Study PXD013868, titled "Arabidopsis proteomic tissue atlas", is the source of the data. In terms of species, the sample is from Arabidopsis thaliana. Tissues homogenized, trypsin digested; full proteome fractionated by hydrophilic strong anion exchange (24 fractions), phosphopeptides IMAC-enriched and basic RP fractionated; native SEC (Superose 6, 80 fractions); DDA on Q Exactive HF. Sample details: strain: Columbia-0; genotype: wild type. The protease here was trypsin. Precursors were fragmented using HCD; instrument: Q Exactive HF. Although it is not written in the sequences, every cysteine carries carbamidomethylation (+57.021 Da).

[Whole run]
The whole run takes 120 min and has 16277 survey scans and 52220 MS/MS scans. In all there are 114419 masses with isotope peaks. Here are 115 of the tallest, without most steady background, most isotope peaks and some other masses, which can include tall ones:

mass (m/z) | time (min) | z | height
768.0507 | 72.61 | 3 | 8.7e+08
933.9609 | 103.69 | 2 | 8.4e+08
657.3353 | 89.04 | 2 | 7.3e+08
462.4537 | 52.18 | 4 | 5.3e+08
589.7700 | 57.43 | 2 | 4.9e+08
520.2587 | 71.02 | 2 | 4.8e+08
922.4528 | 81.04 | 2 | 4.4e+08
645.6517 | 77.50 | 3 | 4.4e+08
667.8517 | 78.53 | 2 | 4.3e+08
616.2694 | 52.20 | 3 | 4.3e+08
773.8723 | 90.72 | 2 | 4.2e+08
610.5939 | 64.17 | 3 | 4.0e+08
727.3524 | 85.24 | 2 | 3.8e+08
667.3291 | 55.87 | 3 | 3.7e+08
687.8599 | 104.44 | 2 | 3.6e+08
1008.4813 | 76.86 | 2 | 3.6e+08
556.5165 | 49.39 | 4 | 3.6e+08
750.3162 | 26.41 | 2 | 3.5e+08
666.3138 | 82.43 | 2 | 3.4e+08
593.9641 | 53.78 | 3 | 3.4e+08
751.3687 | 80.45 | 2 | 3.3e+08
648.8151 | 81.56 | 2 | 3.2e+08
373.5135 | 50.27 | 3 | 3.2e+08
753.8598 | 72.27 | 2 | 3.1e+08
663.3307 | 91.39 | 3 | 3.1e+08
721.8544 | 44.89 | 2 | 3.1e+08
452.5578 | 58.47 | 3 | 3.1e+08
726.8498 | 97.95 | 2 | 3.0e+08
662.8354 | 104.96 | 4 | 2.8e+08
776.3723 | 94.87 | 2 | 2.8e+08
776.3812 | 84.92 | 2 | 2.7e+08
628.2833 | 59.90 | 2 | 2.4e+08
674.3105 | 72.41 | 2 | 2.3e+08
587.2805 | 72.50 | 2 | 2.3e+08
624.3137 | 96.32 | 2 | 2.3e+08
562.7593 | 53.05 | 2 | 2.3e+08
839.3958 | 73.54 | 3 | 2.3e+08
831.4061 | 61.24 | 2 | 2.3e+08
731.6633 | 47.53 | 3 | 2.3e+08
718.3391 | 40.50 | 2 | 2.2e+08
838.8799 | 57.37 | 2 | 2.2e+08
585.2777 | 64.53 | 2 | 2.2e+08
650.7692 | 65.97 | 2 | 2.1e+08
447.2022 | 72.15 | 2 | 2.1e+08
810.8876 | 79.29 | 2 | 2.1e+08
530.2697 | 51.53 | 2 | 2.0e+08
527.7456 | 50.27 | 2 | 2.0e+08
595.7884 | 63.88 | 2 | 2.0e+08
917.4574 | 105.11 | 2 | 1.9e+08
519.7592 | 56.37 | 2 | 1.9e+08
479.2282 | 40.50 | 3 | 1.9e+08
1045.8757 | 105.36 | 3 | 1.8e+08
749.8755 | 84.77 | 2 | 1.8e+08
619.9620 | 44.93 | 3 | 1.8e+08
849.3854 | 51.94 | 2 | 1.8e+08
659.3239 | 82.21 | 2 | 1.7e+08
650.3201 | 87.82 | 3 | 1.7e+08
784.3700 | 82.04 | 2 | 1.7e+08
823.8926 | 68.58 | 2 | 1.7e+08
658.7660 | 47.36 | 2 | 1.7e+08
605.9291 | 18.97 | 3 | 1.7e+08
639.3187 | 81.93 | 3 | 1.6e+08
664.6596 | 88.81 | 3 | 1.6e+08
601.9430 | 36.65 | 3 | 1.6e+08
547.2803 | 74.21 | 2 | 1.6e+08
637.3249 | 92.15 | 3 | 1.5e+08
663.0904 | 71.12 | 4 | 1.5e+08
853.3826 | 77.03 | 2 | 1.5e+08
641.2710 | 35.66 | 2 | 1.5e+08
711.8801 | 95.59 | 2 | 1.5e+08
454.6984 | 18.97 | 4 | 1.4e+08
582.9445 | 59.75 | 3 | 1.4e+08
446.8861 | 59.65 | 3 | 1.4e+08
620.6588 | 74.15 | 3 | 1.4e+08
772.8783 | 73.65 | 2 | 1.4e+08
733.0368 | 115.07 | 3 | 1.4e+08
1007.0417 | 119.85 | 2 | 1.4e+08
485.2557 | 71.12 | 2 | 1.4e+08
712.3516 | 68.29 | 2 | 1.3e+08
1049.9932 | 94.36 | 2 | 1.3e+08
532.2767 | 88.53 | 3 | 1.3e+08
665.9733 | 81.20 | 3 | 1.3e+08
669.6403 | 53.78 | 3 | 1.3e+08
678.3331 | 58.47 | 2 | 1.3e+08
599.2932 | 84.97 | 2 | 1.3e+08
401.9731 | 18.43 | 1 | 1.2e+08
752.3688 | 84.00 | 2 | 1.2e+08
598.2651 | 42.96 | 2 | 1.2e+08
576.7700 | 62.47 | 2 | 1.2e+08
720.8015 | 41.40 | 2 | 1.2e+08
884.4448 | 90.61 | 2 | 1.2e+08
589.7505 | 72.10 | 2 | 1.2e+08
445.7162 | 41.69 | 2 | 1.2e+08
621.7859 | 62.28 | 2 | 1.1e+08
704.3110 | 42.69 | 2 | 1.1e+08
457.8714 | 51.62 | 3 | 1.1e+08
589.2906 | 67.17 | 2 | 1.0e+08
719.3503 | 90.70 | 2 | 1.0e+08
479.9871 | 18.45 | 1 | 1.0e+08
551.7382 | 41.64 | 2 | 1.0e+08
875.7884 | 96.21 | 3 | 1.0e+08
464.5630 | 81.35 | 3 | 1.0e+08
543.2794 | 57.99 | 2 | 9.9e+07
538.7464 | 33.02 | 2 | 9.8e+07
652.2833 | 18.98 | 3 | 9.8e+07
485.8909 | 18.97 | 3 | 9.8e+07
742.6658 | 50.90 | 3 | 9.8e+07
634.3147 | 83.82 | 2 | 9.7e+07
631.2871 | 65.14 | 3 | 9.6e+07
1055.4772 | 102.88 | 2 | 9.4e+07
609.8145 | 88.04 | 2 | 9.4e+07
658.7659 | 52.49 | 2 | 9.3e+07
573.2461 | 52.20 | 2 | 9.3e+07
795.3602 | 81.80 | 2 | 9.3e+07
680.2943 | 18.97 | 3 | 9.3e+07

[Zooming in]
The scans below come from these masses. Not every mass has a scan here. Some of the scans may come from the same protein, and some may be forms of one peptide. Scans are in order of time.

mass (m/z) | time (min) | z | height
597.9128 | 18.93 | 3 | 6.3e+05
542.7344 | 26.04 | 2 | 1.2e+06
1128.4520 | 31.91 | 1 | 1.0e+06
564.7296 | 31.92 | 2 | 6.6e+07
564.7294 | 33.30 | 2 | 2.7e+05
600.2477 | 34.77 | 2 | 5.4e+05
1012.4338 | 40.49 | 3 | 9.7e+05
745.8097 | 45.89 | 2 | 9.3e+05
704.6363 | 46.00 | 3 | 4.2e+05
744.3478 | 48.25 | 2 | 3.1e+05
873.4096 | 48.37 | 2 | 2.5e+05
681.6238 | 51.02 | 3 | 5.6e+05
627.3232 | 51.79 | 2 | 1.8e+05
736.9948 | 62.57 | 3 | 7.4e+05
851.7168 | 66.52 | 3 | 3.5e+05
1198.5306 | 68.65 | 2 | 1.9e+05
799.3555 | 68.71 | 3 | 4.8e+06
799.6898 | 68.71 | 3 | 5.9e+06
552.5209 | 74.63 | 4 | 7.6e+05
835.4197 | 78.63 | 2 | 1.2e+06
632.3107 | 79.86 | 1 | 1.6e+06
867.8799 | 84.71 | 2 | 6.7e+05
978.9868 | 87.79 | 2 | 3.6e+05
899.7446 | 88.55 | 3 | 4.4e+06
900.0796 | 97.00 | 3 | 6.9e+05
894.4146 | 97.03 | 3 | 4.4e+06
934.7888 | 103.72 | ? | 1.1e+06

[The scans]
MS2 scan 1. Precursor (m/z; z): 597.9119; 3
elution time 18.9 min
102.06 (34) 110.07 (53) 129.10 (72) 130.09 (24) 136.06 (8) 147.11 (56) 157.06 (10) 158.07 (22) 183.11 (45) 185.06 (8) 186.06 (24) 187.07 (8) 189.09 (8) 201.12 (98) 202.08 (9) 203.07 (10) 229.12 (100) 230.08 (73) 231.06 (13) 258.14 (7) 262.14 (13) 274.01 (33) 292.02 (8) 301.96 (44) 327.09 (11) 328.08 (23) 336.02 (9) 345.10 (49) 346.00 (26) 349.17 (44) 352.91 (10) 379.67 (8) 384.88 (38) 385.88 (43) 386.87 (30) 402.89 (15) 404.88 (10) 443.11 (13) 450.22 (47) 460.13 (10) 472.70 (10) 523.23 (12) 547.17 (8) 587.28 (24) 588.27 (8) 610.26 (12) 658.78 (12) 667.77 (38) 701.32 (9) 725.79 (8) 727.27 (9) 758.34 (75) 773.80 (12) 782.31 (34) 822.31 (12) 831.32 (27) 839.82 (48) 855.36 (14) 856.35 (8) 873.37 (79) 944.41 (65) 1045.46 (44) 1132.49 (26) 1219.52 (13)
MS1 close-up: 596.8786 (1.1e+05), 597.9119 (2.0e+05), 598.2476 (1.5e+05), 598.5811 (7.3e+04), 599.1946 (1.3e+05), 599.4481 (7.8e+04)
Sequence: IDNDDSSTADGNHTSDK
Estimated confidence: confident, 99%
Protein: Membrane protein of ER body-like protein (MEBL, Q8LPT3)
Fragment annotation: 110.07 [H immonium]; 129.10 [y1-18]; 130.09 [y1-17]; 147.11 [y1]; 185.06 [int. DS-18]; 187.07 [int. AD]; 189.09 [int. ST]; 201.12 [a2]; 202.08 [int. DN-28]; 203.07 [int. DS]; 229.12 [b2]; 230.08 [int. DN]; 231.06 [int. DD]; 262.14 [y2]; 345.10 [int. DND]; 349.17 [y3]; 379.67 [y7(2+)]; 450.22 [y4]; 460.13 [int. DNDD]; 472.70 [y9(2+)]; 523.23 [y10(2+)]; 587.28 [y5]; 610.26 [y12(2+)]; 658.78 [y13-18(2+)]; 667.77 [y13(2+)]; 701.32 [y6]; 758.34 [y7]; 773.80 [y15-17(2+)]; 782.31 [y15(2+)]; 839.82 [y16(2+)]; 855.36 [y8-18]; 856.35 [y8-17]; 873.37 [y8]; 944.41 [y9]; 1045.46 [y10]; 1132.49 [y11]; 1219.52 [y12]

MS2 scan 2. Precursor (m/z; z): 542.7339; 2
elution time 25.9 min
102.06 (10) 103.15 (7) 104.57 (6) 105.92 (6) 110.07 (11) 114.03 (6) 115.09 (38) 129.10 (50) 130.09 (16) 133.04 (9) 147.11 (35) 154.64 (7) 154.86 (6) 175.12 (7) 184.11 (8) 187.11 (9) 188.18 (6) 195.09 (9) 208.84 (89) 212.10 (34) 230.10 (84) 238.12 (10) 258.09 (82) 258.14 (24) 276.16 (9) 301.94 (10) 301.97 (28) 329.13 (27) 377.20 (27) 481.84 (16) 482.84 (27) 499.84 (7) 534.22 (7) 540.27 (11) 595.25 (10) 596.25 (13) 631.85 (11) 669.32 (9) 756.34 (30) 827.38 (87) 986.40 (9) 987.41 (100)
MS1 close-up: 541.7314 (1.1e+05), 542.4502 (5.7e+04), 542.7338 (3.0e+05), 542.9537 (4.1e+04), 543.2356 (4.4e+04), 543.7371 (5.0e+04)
Sequence: PCASEYTEK
Estimated confidence: confident, 99%
Protein: Serine carboxypeptidase-like 34 (SCPL34, Q0WPR4)
Fragment annotation: 102.06 [E immonium]; 129.10 [y1-18]; 130.09 [y1-17]; 133.04 [C(cam) immonium]; 147.11 [y1]; 230.10 [a2]; 258.09 [b2]; 258.14 [y2-18]; 276.16 [y2]; 329.13 [b3]; 377.20 [y3]; 534.22 [precursor-17(2+)]; 540.27 [y4]; 756.34 [y6]; 827.38 [y7]; 987.41 [y8]

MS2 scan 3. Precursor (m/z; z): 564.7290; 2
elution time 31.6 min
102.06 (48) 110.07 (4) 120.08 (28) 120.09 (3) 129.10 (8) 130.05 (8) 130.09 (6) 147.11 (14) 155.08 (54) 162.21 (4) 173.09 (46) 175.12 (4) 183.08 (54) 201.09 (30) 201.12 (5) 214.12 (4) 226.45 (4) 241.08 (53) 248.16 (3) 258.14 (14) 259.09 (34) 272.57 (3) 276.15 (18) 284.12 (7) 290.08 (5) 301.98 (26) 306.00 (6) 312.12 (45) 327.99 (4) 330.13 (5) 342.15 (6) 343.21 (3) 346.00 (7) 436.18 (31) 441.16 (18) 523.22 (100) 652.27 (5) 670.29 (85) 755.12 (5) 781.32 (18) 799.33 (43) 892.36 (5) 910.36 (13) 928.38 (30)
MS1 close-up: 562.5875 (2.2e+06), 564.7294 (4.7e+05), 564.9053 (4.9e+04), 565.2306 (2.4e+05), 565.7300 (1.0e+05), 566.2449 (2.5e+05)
Sequence: EAEEFSCEK
Estimated confidence: confident, 99%
Protein: Acid beta-fructofuranosidase 4, vacuolar (BFRUCT4, Q39041)
Fragment annotation: 102.06 [a1]; 120.08 [F immonium]; 129.10 [y1-18]; 130.09 [y1-17]; 147.11 [y1]; 173.09 [a2]; 183.08 [b2-18]; 201.09 [b2]; 241.08 [int. EE-18]; 258.14 [y2-18]; 259.09 [int. EE]; 276.15 [y2]; 290.08 [int. CE]; 312.12 [b3-18]; 330.13 [b3]; 436.18 [y3]; 441.16 [b4-18]; 523.22 [y4]; 652.27 [y5-18]; 670.29 [y5]; 781.32 [y6-18]; 799.33 [y6]; 910.36 [y7-18]; 928.38 [y7]

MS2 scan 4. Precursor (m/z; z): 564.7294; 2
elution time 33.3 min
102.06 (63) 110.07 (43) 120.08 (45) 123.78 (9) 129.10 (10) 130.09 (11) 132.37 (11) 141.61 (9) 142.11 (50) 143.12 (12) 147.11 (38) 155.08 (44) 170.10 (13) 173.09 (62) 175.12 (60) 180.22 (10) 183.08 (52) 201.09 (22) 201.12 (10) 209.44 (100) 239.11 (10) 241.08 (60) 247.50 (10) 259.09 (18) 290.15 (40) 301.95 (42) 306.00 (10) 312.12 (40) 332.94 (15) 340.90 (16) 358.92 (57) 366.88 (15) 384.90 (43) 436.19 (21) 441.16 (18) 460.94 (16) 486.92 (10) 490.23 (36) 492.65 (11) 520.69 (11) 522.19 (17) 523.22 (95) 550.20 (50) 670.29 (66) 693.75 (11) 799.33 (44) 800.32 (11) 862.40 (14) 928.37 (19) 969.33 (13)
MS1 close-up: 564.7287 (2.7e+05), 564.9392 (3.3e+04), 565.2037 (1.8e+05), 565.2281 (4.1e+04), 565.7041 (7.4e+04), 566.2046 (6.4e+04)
Same precursor as scan 3, but 2 min later. Recurring here: scan 3's b2, y1, y3, y4, y5, y6 and y7.
Sequence: EAEEFSCEK
Estimated confidence: confident, 99%
Protein: Acid beta-fructofuranosidase 4, vacuolar (BFRUCT4, Q39041)
Fragment annotation: 102.06 [a1]; 120.08 [F immonium]; 129.10 [y1-18]; 130.09 [y1-17]; 147.11 [y1]; 173.09 [a2]; 183.08 [b2-18]; 201.09 [b2]; 312.12 [b3-18]; 436.19 [y3]; 441.16 [b4-18]; 523.22 [y4]; 670.29 [y5]; 799.33 [y6]; 928.37 [y7]

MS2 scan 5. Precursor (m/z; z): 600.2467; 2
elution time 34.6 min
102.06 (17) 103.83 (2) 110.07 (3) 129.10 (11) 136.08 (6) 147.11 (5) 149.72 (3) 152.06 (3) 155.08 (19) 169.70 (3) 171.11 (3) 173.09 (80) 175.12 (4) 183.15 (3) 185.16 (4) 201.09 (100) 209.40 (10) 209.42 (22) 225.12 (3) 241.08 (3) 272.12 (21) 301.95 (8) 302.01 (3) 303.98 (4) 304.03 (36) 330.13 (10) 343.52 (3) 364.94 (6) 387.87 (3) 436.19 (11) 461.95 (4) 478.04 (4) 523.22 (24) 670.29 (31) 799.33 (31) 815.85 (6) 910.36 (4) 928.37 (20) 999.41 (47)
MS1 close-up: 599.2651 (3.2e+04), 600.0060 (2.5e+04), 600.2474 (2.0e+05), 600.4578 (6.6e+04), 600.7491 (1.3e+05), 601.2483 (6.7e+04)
Against scan 4, this peptide measures about 71.03 Da heavier. Recurring here: that scan's y1, y3, y4, y5, y6 and y7. Moved by the same mass: that scan's b2 to 272.12 (b3 here).
Sequence: AEAEEFSCEK
Estimated confidence: confident, 99%
Protein: Acid beta-fructofuranosidase 4, vacuolar (BFRUCT4, Q39041)
Fragment annotation: 102.06 [E immonium]; 129.10 [y1-18]; 147.11 [y1]; 173.09 [a2]; 201.09 [b2]; 272.12 [b3]; 330.13 [int. EAE]; 436.19 [y3]; 523.22 [y4]; 670.29 [y5]; 799.33 [y6]; 910.36 [y7-18]; 928.37 [y7]; 999.41 [y8]

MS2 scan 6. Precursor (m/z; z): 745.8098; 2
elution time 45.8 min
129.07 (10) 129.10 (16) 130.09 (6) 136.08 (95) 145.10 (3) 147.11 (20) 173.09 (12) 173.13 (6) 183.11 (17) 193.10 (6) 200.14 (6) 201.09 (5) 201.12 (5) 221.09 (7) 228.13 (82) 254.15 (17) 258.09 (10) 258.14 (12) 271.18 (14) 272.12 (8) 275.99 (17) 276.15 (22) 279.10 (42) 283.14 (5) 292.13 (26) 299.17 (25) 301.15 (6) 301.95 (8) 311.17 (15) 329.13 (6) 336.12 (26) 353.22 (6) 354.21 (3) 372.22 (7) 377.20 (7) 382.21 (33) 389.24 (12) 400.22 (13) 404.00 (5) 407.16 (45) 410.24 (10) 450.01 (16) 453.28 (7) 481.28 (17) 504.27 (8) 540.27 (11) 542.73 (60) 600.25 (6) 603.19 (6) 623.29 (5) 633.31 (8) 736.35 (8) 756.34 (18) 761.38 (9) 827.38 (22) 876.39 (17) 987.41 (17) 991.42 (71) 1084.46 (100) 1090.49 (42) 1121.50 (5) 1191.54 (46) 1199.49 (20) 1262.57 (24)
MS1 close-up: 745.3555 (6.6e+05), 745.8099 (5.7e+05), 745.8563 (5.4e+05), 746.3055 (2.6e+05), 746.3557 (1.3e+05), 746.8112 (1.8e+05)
Compared with scan 2, the neutral mass is about 406.15 Da heavier. Recurring here: scan 2's y1, y2, y3, y4, y6, y7 and y8.
Sequence: AGYDPCASEYTEK
Estimated confidence: confident, 99%
Protein: Serine carboxypeptidase-like 34 (SCPL34, Q0WPR4)
Fragment annotation: 129.07 [b2]; 129.10 [y1-18]; 130.09 [y1-17]; 136.08 [Y immonium]; 147.11 [y1]; 193.10 [int. GY-28]; 221.09 [int. GY]; 258.09 [int. PC]; 258.14 [y2-18]; 276.15 [y2]; 279.10 [int. YD]; 292.13 [b3]; 329.13 [int. PCA]; 336.12 [int. GYD]; 377.20 [y3]; 407.16 [b4]; 540.27 [y4]; 542.73 [y9(2+)]; 756.34 [y6]; 827.38 [y7]; 987.41 [y8]; 1084.46 [y9]; 1199.49 [y10]

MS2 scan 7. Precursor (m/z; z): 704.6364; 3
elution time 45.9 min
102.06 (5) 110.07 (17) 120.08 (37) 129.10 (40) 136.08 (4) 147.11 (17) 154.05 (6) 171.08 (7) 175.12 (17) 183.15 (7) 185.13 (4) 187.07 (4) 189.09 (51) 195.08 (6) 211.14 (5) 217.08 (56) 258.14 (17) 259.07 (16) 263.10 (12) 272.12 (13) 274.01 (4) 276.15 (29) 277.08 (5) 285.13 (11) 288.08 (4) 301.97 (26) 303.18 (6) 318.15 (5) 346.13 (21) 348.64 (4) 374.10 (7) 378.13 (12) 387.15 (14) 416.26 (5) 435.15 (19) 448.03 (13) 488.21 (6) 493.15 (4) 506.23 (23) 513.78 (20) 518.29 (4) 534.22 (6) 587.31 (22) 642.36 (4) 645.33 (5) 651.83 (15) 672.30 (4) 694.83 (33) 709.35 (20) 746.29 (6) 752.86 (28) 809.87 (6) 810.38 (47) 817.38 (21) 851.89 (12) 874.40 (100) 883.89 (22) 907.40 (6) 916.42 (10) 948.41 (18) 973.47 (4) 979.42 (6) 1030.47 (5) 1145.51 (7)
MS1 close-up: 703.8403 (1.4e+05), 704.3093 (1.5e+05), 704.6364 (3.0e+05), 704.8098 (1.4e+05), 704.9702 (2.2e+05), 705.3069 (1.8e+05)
Sequence: SEEM[+15.9949]DSDEFGGNRPEIQR
Estimated confidence: confident, 99%
Protein: Uncharacterized protein T21H19_130 (T21H19_130, Q9LF07)
Fragment annotation: 102.06 [E immonium]; 120.08 [F immonium]; 175.12 [y1]; 189.09 [a2]; 217.08 [b2]; 303.18 [y2]; 346.13 [b3]; 416.26 [y3]; 493.15 [b4]; 513.78 [y9(2+)]; 587.31 [y10(2+)]; 642.36 [y5]; 651.83 [y11(2+)]; 709.35 [y12(2+)]; 752.86 [y13(2+)]; 810.38 [y14(2+)]; 851.89 [y15-64(2+)]; 883.89 [y15(2+)]; 916.42 [y16-64(2+)]; 948.41 [y16(2+)]

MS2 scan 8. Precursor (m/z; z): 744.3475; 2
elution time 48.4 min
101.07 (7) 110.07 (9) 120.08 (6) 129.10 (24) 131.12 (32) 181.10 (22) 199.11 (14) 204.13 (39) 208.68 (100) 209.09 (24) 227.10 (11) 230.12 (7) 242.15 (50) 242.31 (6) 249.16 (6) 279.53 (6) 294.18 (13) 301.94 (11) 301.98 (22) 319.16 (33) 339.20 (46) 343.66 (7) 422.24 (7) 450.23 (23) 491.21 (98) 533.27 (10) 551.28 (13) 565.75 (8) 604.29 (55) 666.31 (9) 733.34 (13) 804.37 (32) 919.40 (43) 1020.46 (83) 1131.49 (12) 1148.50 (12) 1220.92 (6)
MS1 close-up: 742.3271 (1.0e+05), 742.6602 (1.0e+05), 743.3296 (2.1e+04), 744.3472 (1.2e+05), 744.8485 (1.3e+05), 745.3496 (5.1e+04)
Sequence: EPLQTDAEIGDDGK
Estimated confidence: confident, 99%
Protein: Auxin efflux carrier component (AN1_LOCUS25996, A0A654GBT1)
Fragment annotation: 101.07 [Q immonium]; 129.10 [y1-18]; 199.11 [a2]; 204.13 [y2]; 209.09 [b2-18]; 227.10 [b2]; 230.12 [int. QT]; 242.15 [int. LQ]; 319.16 [y3]; 339.20 [int. PLQ]; 450.23 [b4-18]; 491.21 [y5]; 551.28 [b5-18]; 565.75 [y11-18(2+)]; 604.29 [y6]; 666.31 [b6-18]; 733.34 [y7]; 804.37 [y8]; 919.40 [y9]; 1020.46 [y10]; 1131.49 [y11-17]; 1148.50 [y11]

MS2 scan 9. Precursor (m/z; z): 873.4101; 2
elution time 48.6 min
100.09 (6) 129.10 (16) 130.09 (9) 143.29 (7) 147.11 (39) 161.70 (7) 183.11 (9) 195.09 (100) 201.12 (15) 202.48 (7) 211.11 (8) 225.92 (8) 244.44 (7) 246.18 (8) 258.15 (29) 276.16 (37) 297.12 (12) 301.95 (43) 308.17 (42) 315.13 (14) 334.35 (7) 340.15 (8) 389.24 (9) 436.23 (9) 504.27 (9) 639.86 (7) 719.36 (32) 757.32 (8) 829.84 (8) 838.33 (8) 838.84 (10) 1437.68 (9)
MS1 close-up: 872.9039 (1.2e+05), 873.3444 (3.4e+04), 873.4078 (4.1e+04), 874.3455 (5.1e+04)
Sequence: GHIQTEDDM[+15.9949]VVEEVK with an M+1 precursor
Estimated confidence: probable, 90%
Protein: Uncharacterized protein T21H19_130 (T21H19_130, Q9LF07)
Fragment annotation: 129.10 [y1-18]; 130.09 [y1-17]; 147.11 [y1]; 195.09 [b2]; 246.18 [y2]; 308.17 [b3]; 436.23 [b4]; 504.27 [y4]

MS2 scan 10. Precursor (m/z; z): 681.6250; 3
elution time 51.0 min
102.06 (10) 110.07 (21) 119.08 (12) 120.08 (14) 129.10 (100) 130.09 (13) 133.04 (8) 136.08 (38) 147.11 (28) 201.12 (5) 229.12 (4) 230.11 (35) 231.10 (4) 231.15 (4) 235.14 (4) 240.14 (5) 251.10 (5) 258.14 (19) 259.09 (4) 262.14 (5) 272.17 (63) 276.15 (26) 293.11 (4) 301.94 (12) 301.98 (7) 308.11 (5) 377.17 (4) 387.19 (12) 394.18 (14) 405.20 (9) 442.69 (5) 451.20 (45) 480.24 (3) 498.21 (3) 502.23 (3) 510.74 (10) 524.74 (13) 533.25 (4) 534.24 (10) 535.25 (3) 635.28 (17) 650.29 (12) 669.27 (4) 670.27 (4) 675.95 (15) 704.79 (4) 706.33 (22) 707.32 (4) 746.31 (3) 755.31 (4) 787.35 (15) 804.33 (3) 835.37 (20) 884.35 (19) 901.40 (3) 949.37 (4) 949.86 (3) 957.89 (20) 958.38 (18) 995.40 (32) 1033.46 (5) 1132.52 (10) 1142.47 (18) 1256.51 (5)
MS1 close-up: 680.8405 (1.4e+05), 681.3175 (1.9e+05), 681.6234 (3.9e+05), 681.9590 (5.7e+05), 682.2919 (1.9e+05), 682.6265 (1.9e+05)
Sequence: KFCVDHNFCEATEEEK
Estimated confidence: confident, 99%
Protein: Bifunctional dethiobiotin synthetase/7,8-diamino-pelargonic acid aminotransferase, mitochondrial (BIO3-BIO1, B0F481)
Fragment annotation: 102.06 [E immonium]; 110.07 [H immonium]; 120.08 [F immonium]; 129.10 [y1-18]; 130.09 [y1-17]; 133.04 [C(cam) immonium]; 147.11 [y1]; 231.10 [int. TE]; 258.14 [y2-18]; 259.09 [int. EE]; 276.15 [y2]; 308.11 [int. FC]; 387.19 [y3-18]; 394.18 [b6(2+)]; 405.20 [y3]; 442.69 [b7-17(2+)]; 451.20 [b7(2+)]; 498.21 [y8(2+)]; 524.74 [b8(2+)]; 534.24 [y4]; 635.28 [y5]; 650.29 [b5]; 669.27 [b10(2+)]; 675.95 [precursor-17(3+)]; 704.79 [b11(2+)]; 706.33 [y6]; 746.31 [b12-18(2+)]; 755.31 [b12(2+)]; 787.35 [b6]; 804.33 [y13(2+)]; 835.37 [y7]; 884.35 [b14(2+)]; 901.40 [b7]; 949.37 [y15-17(2+)]; 957.89 [y15(2+)]; 995.40 [y8]; 1142.47 [y9]; 1256.51 [y10]

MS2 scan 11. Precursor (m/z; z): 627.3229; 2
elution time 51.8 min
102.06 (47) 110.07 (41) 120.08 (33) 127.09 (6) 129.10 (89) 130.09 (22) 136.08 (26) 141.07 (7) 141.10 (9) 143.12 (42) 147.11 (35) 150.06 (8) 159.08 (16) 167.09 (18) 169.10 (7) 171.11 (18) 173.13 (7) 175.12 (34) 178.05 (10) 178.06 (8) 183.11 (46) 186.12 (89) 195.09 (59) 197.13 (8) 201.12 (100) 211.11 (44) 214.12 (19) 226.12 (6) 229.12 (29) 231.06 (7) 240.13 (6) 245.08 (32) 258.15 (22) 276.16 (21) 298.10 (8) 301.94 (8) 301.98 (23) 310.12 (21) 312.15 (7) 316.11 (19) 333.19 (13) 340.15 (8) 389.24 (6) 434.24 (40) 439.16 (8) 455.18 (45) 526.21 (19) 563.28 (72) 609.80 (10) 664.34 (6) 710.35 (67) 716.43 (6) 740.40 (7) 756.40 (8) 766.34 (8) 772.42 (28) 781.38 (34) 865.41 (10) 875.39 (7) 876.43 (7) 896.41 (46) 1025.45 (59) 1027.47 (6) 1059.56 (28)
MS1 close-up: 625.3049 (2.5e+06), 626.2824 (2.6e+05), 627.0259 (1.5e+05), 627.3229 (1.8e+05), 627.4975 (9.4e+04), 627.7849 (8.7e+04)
Sequence: GHDEVVEVIEK
Estimated confidence: confident, 99%
Protein: Prolyl 4-hydroxylase 5 (P4H5, Q24JN5)
Fragment annotation: 102.06 [E immonium]; 110.07 [H immonium]; 129.10 [y1-18]; 130.09 [y1-17]; 147.11 [y1]; 167.09 [a2]; 195.09 [b2]; 258.15 [y2-18]; 276.16 [y2]; 310.12 [b3]; 389.24 [y3]; 439.16 [b4]; 716.43 [y6]; 766.34 [b7]; 865.41 [b8]; 1059.56 [y9]
Looks chimeric with: EVEDAFETSAR (2+, m/z 627.28): 175.12 [y1]; 229.12 [b2]; 434.24 [y4]; 563.28 [y5]; 710.35 [y6]; 896.41 [y8]; 1025.45 [y9]

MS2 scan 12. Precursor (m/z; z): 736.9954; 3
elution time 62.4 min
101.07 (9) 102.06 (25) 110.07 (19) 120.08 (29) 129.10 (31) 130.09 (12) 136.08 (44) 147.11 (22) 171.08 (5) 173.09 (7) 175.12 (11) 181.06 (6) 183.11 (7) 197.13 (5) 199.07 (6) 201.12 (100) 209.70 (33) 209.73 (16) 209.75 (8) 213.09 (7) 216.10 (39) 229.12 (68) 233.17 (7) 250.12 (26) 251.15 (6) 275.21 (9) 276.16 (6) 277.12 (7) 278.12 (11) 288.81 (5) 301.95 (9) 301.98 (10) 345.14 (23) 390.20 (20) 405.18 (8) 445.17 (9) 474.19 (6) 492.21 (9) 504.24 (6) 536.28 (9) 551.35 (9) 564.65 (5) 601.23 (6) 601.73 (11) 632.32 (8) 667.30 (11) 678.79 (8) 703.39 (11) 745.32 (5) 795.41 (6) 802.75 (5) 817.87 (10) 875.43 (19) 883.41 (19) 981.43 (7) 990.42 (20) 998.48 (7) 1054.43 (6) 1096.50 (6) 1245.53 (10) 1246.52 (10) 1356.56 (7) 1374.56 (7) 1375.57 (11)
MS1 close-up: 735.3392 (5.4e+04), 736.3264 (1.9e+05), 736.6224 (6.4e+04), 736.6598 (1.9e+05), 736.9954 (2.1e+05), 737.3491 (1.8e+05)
Sequence: VESQEFIESCDCGDYLKK with an M+2 precursor
Estimated confidence: likely, 80%
Close rivals: VESQ[+0.9840]EFIESCDCGDYLKK with an M+1 precursor [unlikely, 5%]
Protein: Cullin-3A (CUL3A, Q9ZVH4)
Fragment annotation (best match): 101.07 [Q immonium]; 102.06 [E immonium]; 120.08 [F immonium]; 129.10 [y1-18]; 130.09 [y1-17]; 136.08 [Y immonium]; 147.11 [y1]; 201.12 [a2]; 229.12 [b2]; 275.21 [y2]; 345.14 [int. ESQ]; 390.20 [int. EFI]; 492.21 [int. SQEF]; 551.35 [y4]; 678.79 [y11-18(2+)]; 817.87 [y13(2+)]; 981.43 [y8-17]; 1245.53 [y10]; 1356.56 [y11-18]; 1374.56 [y11]

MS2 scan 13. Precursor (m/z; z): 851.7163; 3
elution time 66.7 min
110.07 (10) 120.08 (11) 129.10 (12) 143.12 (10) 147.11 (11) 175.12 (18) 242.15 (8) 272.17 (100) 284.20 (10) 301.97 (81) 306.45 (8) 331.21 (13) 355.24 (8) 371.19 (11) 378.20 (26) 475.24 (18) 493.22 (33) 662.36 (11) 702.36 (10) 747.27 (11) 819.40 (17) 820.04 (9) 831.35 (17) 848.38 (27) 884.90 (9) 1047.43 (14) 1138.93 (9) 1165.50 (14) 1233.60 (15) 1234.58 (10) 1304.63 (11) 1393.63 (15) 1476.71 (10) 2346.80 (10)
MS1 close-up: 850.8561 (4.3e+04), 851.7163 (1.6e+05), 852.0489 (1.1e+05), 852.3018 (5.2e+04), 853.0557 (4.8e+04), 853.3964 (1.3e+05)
Sequence: RFDDTNVTTDLDLDTGSGHN[+0.9840]SGSK
Estimated confidence: probable, 90%
Protein: hypothetical protein (AT9943_LOCUS13433, A0A7G2ET83)
Fragment annotation: 110.07 [H immonium]; 120.08 [F immonium]; 129.10 [y1-18]; 147.11 [y1]; 378.20 [y4]; 493.22 [y5]; 831.35 [y9]; 848.38 [b7]; 1047.43 [y11]; 1165.50 [b10]; 1393.63 [b12]

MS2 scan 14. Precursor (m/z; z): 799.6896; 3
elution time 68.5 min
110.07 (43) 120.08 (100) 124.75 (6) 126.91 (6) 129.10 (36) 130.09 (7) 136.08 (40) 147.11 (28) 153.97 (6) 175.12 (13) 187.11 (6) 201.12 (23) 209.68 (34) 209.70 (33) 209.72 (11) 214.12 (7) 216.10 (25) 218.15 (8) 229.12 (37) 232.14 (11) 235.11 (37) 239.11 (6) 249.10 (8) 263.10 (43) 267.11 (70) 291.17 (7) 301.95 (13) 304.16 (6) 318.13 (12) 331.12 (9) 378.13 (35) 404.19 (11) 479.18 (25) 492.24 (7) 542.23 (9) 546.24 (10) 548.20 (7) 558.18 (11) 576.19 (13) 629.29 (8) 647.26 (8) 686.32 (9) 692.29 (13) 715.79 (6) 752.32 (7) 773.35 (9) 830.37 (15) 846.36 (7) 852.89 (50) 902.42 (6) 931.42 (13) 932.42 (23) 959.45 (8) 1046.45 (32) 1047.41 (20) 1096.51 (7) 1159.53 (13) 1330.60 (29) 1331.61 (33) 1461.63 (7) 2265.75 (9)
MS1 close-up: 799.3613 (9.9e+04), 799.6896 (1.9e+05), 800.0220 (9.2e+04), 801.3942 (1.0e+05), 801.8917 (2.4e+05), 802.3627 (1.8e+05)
Sequence: FDDTNVTTDLDLDTGSGHNSGSK with an M+1 precursor
Estimated confidence: confident, 99%
Protein: hypothetical protein (AT9943_LOCUS13433, A0A7G2ET83)
Fragment annotation: 110.07 [H immonium]; 120.08 [F immonium]; 129.10 [y1-18]; 130.09 [y1-17]; 147.11 [y1]; 201.12 [int. VT]; 214.12 [int. NV]; 216.10 [int. TN]; 229.12 [int. DL]; 235.11 [a2]; 263.10 [b2]; 291.17 [y3]; 318.13 [int. TTD]; 331.12 [int. DTN]; 378.13 [b3]; 479.18 [b4]; 492.24 [y5]; 576.19 [b5-17]; 629.29 [y6]; 686.32 [y7]; 692.29 [b6]; 773.35 [y8]; 830.37 [y9]; 852.89 [y17(2+)]; 902.42 [y18(2+)]; 931.42 [y10]; 932.42 [y10 M+1]; 959.45 [y19(2+)]; 1046.45 [y11]; 1159.53 [y12]

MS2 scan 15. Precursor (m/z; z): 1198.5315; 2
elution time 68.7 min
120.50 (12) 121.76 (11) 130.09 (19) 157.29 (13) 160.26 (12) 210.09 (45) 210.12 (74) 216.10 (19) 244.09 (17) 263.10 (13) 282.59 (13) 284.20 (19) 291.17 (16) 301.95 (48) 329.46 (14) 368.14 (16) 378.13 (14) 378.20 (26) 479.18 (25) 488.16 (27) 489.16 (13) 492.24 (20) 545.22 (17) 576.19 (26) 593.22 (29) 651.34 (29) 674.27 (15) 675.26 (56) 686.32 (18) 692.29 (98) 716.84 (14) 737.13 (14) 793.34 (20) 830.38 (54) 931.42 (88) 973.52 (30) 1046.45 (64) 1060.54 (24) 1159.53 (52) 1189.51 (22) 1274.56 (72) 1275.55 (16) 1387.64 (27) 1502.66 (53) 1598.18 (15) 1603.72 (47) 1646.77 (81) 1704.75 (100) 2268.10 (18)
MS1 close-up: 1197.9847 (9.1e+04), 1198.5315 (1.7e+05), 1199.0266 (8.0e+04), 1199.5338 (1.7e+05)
Sequence: FDDTNVTTDLDLDTGSGHNSGSK
Estimated confidence: confident, 99%
Protein: hypothetical protein (AT9943_LOCUS13433, A0A7G2ET83)
Fragment annotation: 130.09 [y1-17]; 216.10 [int. TN]; 263.10 [b2]; 291.17 [y3]; 378.13 [b3]; 378.20 [y4]; 479.18 [b4]; 492.24 [y5]; 576.19 [b5-17]; 593.22 [b5]; 675.26 [b6-17]; 686.32 [y7]; 692.29 [b6]; 793.34 [b7]; 830.38 [y9]; 931.42 [y10]; 1046.45 [y11]; 1159.53 [y12]; 1189.51 [precursor-18(2+)]; 1274.56 [y13]; 1387.64 [y14]; 1502.66 [y15]; 1603.72 [y16]; 1704.75 [y17]

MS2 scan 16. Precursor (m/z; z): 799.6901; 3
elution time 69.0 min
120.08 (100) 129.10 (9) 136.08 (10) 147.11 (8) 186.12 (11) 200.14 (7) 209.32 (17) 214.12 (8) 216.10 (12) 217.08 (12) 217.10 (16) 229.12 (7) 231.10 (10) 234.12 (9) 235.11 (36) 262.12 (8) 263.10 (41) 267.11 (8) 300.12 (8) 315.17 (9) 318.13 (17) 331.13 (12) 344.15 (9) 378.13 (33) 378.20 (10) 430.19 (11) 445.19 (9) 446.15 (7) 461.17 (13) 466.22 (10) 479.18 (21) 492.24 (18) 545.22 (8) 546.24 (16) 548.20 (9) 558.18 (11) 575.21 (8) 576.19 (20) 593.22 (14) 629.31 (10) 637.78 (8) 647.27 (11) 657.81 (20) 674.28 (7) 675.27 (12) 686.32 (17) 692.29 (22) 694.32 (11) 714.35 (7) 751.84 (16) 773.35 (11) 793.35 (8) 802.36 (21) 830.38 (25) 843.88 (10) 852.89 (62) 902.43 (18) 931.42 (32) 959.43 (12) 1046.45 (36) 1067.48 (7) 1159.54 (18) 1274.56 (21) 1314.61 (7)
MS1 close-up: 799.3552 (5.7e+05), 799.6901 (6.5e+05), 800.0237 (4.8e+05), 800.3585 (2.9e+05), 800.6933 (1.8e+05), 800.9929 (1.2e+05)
Sequence: FDDTNVTTDLDLDTGSGHNSGSK with an M+1 precursor
Estimated confidence: confident, 99%
Protein: hypothetical protein (AT9943_LOCUS13433, A0A7G2ET83)
Fragment annotation: 120.08 [F immonium]; 129.10 [y1-18]; 147.11 [y1]; 186.12 [int. NV-28]; 214.12 [int. NV]; 216.10 [int. TN]; 217.08 [int. DT]; 229.12 [int. DL]; 235.11 [a2]; 263.10 [b2]; 300.12 [int. TTD-18]; 315.17 [int. TNV]; 318.13 [int. TTD]; 331.13 [int. DTN]; 344.15 [int. DLD]; 378.13 [b3]; 378.20 [y4]; 430.19 [int. DTNV]; 445.19 [int. TDLD]; 446.15 [int. DDTN]; 461.17 [b4-18]; 466.22 [y10(2+)]; 479.18 [b4]; 492.24 [y5]; 575.21 [b5-18]; 576.19 [b5-17]; 593.22 [b5]; 629.31 [y6]; 637.78 [y13(2+)]; 674.28 [b6-18]; 675.27 [b6-17]; 686.32 [y7]; 692.29 [b6]; 694.32 [y14(2+)]; 751.84 [y15(2+)]; 773.35 [y8]; 793.35 [precursor-18(3+)]; 802.36 [y16(2+)]; 830.38 [y9]; 843.88 [y17-18(2+)]; 852.89 [y17(2+)]; 902.43 [y18(2+)]; 931.42 [y10]; 959.43 [y19(2+)]; 1046.45 [y11]; 1067.48 [y21(2+)]; 1159.54 [y12]; 1274.56 [y13]

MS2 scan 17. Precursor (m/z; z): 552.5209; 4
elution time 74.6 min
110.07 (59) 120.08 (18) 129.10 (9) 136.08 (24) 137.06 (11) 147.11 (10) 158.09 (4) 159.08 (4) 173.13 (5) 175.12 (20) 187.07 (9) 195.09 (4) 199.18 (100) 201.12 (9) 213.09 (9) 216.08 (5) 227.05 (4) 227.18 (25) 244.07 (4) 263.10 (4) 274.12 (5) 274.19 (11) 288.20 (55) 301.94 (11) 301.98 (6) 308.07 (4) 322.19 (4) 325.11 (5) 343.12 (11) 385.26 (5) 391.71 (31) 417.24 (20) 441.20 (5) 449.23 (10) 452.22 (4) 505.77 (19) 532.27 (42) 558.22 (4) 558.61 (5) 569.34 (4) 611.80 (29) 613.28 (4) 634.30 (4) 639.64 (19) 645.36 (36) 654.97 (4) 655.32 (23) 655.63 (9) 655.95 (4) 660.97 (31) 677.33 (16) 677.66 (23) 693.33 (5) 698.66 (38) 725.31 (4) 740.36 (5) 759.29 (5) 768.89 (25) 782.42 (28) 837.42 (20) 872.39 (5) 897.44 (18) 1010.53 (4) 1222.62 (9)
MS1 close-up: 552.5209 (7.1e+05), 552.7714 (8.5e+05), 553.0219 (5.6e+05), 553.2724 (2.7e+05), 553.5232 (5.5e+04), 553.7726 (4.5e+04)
Sequence: ILCM[+15.9949]HGGLSPDLDHLDEIR
Estimated confidence: confident, 99%
Protein: Serine/threonine-protein phosphatase PP1 isozyme 4 (TOPP4, P48484)
Fragment annotation: 110.07 [H immonium]; 158.09 [y1-17]; 173.13 [int. LS-28]; 175.12 [y1]; 195.09 [int. HG]; 199.18 [a2]; 201.12 [int. LS]; 213.09 [int. PD]; 227.18 [b2]; 274.12 [int. LC]; 288.20 [y2]; 308.07 [int. CM[+15.9949]]; 391.71 [y6(2+)]; 417.24 [y3]; 441.20 [int. PDLD]; 449.23 [y7(2+)]; 505.77 [y8(2+)]; 532.27 [y4]; 558.61 [y15(3+)]; 611.80 [y10(2+)]; 645.36 [y5]; 655.32 [y11(2+)]; 660.97 [y17(3+)]; 698.66 [y18(3+)]; 768.89 [y14(2+)]; 782.42 [y6]; 837.42 [y15(2+)]; 897.44 [y7]; 1010.53 [y8]; 1222.62 [y10]

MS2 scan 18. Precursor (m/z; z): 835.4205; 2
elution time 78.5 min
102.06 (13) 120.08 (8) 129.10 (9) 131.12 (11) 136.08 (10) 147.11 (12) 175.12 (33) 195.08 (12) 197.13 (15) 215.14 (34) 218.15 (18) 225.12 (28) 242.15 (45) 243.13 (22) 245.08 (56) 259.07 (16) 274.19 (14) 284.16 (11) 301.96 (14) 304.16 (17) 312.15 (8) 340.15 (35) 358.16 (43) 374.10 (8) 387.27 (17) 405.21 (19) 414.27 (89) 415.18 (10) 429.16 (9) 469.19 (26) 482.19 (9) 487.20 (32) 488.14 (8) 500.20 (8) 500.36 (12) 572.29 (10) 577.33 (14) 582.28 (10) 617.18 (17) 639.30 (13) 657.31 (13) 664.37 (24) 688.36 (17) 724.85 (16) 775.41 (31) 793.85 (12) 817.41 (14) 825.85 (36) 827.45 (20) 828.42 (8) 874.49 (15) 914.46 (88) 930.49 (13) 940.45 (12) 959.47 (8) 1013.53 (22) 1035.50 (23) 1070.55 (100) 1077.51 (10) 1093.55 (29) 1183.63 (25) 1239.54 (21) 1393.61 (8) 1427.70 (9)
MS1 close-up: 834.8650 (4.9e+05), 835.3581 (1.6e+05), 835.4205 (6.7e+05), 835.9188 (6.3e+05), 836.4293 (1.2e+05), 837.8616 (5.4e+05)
Sequence: ELDELGVSYSYPVAK
Estimated confidence: confident, 99%
Protein: IAA-amino acid hydrolase ILR1-like 3 (ILL3, O81641)
Fragment annotation: 102.06 [a1]; 129.10 [y1-18]; 136.08 [Y immonium]; 147.11 [y1]; 197.13 [int. PV]; 215.14 [a2]; 218.15 [y2]; 225.12 [b2-18]; 243.13 [b2]; 245.08 [int. DE]; 340.15 [b3-18]; 358.16 [b3]; 405.21 [y7-18(2+)]; 414.27 [y4]; 415.18 [int. DELG]; 469.19 [b4-18]; 487.20 [b4]; 577.33 [y5]; 582.28 [b5-18]; 639.30 [b6-18]; 657.31 [b6]; 664.37 [y6]; 914.46 [y8]; 1013.53 [y9]; 1070.55 [y10]; 1183.63 [y11]; 1427.70 [y13]

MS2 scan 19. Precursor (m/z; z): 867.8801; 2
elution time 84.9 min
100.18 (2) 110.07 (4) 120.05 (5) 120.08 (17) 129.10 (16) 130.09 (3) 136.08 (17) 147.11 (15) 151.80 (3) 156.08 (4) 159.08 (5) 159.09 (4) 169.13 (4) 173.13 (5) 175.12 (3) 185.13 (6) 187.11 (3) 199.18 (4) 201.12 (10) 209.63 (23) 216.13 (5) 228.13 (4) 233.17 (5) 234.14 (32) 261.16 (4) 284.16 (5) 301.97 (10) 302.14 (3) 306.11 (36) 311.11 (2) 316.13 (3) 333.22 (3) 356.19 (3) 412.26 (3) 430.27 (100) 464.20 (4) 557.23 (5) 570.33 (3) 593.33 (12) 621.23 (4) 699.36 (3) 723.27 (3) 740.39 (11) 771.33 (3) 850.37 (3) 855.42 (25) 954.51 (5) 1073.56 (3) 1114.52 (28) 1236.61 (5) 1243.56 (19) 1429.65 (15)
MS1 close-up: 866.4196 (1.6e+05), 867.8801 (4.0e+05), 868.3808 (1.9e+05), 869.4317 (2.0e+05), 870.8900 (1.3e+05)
Sequence: TGM[+15.9949]WECVDFYPVSK
Estimated confidence: confident, 99%
Protein: Acid beta-fructofuranosidase 4, vacuolar (BFRUCT4, Q39041) (or a close relative)
Fragment annotation: 120.08 [F immonium]; 129.10 [y1-18]; 130.09 [y1-17]; 136.08 [Y immonium]; 147.11 [y1]; 159.08 [b2]; 159.09 [W immonium]; 187.11 [int. VS]; 216.13 [y2-18]; 234.14 [y2]; 306.11 [b3]; 316.13 [int. WE]; 333.22 [y3]; 412.26 [y4-18]; 430.27 [y4]; 557.23 [b5-64]; 593.33 [y5]; 621.23 [b5]; 740.39 [y6]; 855.42 [y7]; 1114.52 [y9]; 1243.56 [y10]; 1429.65 [y11]

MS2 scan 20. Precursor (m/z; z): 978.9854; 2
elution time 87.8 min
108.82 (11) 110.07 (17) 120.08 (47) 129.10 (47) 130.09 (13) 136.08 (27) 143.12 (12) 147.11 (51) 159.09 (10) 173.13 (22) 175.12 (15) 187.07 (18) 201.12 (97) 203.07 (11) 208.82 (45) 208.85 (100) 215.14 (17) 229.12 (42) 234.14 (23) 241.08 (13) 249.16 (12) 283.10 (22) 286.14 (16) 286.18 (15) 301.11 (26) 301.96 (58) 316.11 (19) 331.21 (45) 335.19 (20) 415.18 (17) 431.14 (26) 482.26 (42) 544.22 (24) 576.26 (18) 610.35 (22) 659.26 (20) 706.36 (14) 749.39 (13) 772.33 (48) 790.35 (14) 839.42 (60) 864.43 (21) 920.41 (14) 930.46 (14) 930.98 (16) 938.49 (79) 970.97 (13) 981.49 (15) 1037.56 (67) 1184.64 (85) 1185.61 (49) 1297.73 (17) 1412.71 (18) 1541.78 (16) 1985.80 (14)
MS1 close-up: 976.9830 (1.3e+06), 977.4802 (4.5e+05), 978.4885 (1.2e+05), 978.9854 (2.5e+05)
Sequence: DIGEEDLFVVNDKFTSK with an M+1 precursor
Estimated confidence: confident, 99%
Protein: Cullin-3A (CUL3A, Q9ZVH4)
Fragment annotation: 120.08 [F immonium]; 129.10 [y1-18]; 130.09 [y1-17]; 147.11 [y1]; 187.07 [int. GE]; 201.12 [a2]; 229.12 [b2]; 234.14 [y2]; 286.14 [b3]; 316.11 [int. GEE]; 335.19 [y3]; 415.18 [b4]; 431.14 [int. GEED]; 482.26 [y4]; 544.22 [b5]; 610.35 [y5]; 659.26 [b6]; 772.33 [b7]; 839.42 [y7]; 864.43 [y15(2+)]; 938.49 [y8]; 1037.56 [y9]; 1184.64 [y10]; 1541.78 [y13]

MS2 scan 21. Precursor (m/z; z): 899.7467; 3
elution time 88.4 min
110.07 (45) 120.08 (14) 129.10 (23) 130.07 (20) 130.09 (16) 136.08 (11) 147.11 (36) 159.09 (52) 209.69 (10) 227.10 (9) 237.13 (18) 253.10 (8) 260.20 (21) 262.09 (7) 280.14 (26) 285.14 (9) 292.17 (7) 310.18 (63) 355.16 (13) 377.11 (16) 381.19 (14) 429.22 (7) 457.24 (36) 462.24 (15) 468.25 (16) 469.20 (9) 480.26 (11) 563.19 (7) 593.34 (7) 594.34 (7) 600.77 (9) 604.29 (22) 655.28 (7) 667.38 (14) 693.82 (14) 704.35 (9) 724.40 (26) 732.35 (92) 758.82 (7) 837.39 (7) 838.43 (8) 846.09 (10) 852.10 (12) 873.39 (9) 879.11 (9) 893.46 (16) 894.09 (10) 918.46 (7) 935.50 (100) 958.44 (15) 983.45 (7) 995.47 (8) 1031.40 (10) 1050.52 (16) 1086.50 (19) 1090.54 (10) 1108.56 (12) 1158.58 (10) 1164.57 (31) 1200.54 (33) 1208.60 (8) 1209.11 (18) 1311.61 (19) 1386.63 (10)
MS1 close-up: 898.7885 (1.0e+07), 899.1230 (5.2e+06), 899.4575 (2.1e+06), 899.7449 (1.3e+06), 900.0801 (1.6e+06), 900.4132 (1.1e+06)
Sequence: TAFHFQPEQNWM[+15.9949]NDPNGPLFYK
Estimated confidence: confident, 99%
Protein: Acid beta-fructofuranosidase 4, vacuolar (BFRUCT4, Q39041)
Fragment annotation: 110.07 [H immonium]; 120.08 [F immonium]; 129.10 [y1-18]; 130.09 [y1-17]; 136.08 [Y immonium]; 147.11 [y1]; 159.09 [W immonium]; 227.10 [int. PE]; 262.09 [int. M[+15.9949]N]; 285.14 [int. FH]; 292.17 [a3]; 310.18 [y2]; 355.16 [int. QPE]; 377.11 [int. M[+15.9949]ND]; 457.24 [y3]; 468.25 [y8(2+)]; 563.19 [int. WM[+15.9949]ND]; 600.77 [b10(2+)]; 604.29 [b5]; 655.28 [int. PEQNW]; 667.38 [y5]; 693.82 [b11(2+)]; 704.35 [a6]; 724.40 [y6]; 732.35 [b6]; 758.82 [b12-17(2+)]; 935.50 [y8]; 958.44 [b8]; 983.45 [y16(2+)]; 1050.52 [y9]; 1086.50 [b9]; 1164.57 [y10]; 1200.54 [b10]; 1311.61 [y11]; 1386.63 [b11]

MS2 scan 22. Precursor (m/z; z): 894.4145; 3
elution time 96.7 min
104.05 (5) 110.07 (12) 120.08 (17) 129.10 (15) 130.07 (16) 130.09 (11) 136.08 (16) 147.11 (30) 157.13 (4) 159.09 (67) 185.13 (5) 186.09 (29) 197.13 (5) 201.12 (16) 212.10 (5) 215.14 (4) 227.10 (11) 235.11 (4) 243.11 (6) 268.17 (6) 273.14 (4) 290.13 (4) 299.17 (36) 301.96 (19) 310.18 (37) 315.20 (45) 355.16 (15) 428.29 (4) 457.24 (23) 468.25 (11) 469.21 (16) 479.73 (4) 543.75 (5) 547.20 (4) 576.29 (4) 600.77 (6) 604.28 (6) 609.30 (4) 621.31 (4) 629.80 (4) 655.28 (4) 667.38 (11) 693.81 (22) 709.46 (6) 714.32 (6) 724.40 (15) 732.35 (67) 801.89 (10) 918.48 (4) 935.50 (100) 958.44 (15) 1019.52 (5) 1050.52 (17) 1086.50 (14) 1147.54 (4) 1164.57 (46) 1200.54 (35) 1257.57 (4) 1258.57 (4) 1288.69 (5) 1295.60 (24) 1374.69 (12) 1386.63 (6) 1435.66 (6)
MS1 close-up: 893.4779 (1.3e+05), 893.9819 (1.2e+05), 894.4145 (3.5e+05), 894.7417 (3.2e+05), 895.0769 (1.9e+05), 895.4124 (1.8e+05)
Compared with scan 21, this peptide measures about 16.00 Da lighter. Recurring here: that scan's y2, y3, y5, y6, y8, y8(2+), y9 and y10. Shifted by that mass: that scan's y11 to 1295.60.
Sequence: TAFHFQPEQNWMNDPNGPLFYK
Estimated confidence: confident, 99%
Protein: Acid beta-fructofuranosidase 4, vacuolar (BFRUCT4, Q39041)
Fragment annotation: 104.05 [M immonium]; 110.07 [H immonium]; 120.08 [F immonium]; 129.10 [y1-18]; 130.09 [y1-17]; 136.08 [Y immonium]; 147.11 [y1]; 159.09 [W immonium]; 212.10 [int. PN]; 227.10 [int. PE]; 243.11 [int. QN]; 268.17 [int. GPL]; 310.18 [y2]; 355.16 [int. QPE]; 457.24 [y3]; 468.25 [y8(2+)]; 469.21 [int. PEQN]; 479.73 [b8(2+)]; 543.75 [b9(2+)]; 547.20 [int. WMND]; 576.29 [a5]; 600.77 [b10(2+)]; 604.28 [b5]; 655.28 [int. PEQNW]; 667.38 [y5]; 693.81 [b11(2+)]; 724.40 [y6]; 732.35 [b6]; 918.48 [y8-17]; 935.50 [y8]; 958.44 [b8]; 1050.52 [y9]; 1086.50 [b9]; 1147.54 [y10-17]; 1164.57 [y10]; 1200.54 [b10]; 1295.60 [y11]; 1386.63 [b11]

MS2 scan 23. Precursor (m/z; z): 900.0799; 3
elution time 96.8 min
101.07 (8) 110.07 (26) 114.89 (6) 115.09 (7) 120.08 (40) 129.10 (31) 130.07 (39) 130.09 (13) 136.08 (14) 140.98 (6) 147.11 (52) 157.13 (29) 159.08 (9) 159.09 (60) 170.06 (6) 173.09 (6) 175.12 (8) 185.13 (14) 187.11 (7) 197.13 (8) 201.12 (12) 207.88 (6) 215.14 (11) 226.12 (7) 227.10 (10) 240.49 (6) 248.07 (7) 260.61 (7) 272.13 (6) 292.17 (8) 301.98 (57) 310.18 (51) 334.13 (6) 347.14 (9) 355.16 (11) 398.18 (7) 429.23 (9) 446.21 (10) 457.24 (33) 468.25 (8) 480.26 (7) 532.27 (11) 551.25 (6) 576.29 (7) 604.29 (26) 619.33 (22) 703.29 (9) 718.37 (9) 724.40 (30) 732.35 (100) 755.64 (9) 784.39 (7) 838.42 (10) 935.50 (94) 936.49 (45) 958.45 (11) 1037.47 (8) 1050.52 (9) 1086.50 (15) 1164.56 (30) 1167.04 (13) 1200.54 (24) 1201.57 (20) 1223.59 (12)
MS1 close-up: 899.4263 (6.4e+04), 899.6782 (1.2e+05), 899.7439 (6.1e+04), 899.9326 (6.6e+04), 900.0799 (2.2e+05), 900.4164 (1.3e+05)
Sequence: TAFHFQPEQNWM[+15.9949]NDPNGPLFYK with an M+1 precursor
Estimated confidence: probable, 90%
Close rivals: TAFHFQPEQNW[+15.9949]MNDPNGPLFYK with an M+1 precursor [unlikely, 10%]
Protein: Acid beta-fructofuranosidase 4, vacuolar (BFRUCT4, Q39041)
Fragment annotation (best match): 101.07 [Q immonium]; 110.07 [H immonium]; 120.08 [F immonium]; 129.10 [y1-18]; 130.09 [y1-17]; 136.08 [Y immonium]; 147.11 [y1]; 159.09 [W immonium]; 173.09 [b2]; 226.12 [int. QP]; 227.10 [int. PE]; 292.17 [a3]; 310.18 [y2]; 355.16 [int. QPE]; 457.24 [y3]; 468.25 [y8(2+)]; 576.29 [a5]; 604.29 [b5]; 724.40 [y6]; 732.35 [b6]; 935.50 [y8]; 958.45 [b8]; 1050.52 [y9]; 1086.50 [b9]; 1164.56 [y10]; 1200.54 [b10]

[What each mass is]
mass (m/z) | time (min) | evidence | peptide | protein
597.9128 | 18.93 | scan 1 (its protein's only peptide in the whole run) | IDNDDSSTADGNHTSDK | MEBL (rests on one peptide)
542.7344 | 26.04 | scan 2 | PCASEYTEK | SCPL34
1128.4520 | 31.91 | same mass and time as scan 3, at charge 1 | EAEEFSCEK | BFRUCT4
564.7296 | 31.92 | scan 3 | EAEEFSCEK | BFRUCT4
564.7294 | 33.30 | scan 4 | EAEEFSCEK | BFRUCT4
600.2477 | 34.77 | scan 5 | AEAEEFSCEK | BFRUCT4
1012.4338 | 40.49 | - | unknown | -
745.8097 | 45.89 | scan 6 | AGYDPCASEYTEK | SCPL34
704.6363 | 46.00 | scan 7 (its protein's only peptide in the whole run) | SEEM[+15.9949]DSDEFGGNRPEIQR | Uncharacterized protein T21H19_130 (Q9LF07) (rests on one peptide)
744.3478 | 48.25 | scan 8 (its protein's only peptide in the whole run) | EPLQTDAEIGDDGK | Auxin efflux carrier component (A0A654GBT1) (rests on one peptide)
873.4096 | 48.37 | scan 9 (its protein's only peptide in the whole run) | GHIQTEDDM[+15.9949]VVEEVK with an M+1 precursor | Uncharacterized protein T21H19_130 (Q9LF07) (rests on one peptide)
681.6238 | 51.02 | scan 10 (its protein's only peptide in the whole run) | KFCVDHNFCEATEEEK | BIO3-BIO1 (rests on one peptide)
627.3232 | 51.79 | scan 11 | GHDEVVEVIEK | P4H5
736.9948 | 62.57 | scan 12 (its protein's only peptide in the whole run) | VESQEFIESCDCGDYLKK with an M+2 precursor (uncertain) | CUL3A (rests on one peptide)
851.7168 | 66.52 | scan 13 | RFDDTNVTTDLDLDTGSGHN[+0.9840]SGSK | hypothetical protein (A0A7G2ET83)
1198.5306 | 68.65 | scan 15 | FDDTNVTTDLDLDTGSGHNSGSK | hypothetical protein (A0A7G2ET83)
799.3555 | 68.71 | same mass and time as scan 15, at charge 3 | FDDTNVTTDLDLDTGSGHNSGSK | hypothetical protein (A0A7G2ET83)
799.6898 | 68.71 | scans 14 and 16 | FDDTNVTTDLDLDTGSGHNSGSK with an M+1 precursor | hypothetical protein (A0A7G2ET83)
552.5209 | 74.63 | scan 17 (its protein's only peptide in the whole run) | ILCM[+15.9949]HGGLSPDLDHLDEIR | TOPP4 (rests on one peptide)
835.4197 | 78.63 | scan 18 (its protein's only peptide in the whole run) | ELDELGVSYSYPVAK | ILL3 (rests on one peptide)
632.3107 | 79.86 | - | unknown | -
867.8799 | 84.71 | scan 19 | TGM[+15.9949]WECVDFYPVSK | BFRUCT4 (or a close relative)
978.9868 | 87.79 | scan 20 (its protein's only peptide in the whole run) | DIGEEDLFVVNDKFTSK with an M+1 precursor | CUL3A (rests on one peptide)
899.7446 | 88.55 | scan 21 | TAFHFQPEQNWM[+15.9949]NDPNGPLFYK | BFRUCT4
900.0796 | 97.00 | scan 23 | TAFHFQPEQNWM[+15.9949]NDPNGPLFYK with an M+1 precursor (site uncertain) | BFRUCT4
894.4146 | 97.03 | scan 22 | TAFHFQPEQNWMNDPNGPLFYK | BFRUCT4
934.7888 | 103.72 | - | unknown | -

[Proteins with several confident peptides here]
- Scans 2 and 6: 2 peptides of Serine carboxypeptidase-like 34 (SCPL34, Q0WPR4). These scans cover residues 346-358 of its 499 residues.
- Scans 3, 4, 5, 19, 21, 22 and 23: 4 peptides of Acid beta-fructofuranosidase 4, vacuolar (BFRUCT4, Q39041). These scans cover residues 122-143, 309-322 and 503-512 of its 664 residues. 1 of the peptides could also come from a close relative.
- Scans 7 and 9: 2 peptides of Uncharacterized protein T21H19_130 (T21H19_130, Q9LF07). These scans cover residues 116-133 and 356-370 of its 1189 residues.
- Scans 12 and 20: 2 peptides of Cullin-3A (CUL3A, Q9ZVH4). These scans cover residues 210-227 and 617-633 of its 732 residues.
- Scans 13, 14, 15 and 16: 2 peptides of hypothetical protein (AT9943_LOCUS13433, A0A7G2ET83). These scans cover residues 257-280 of its 471 residues.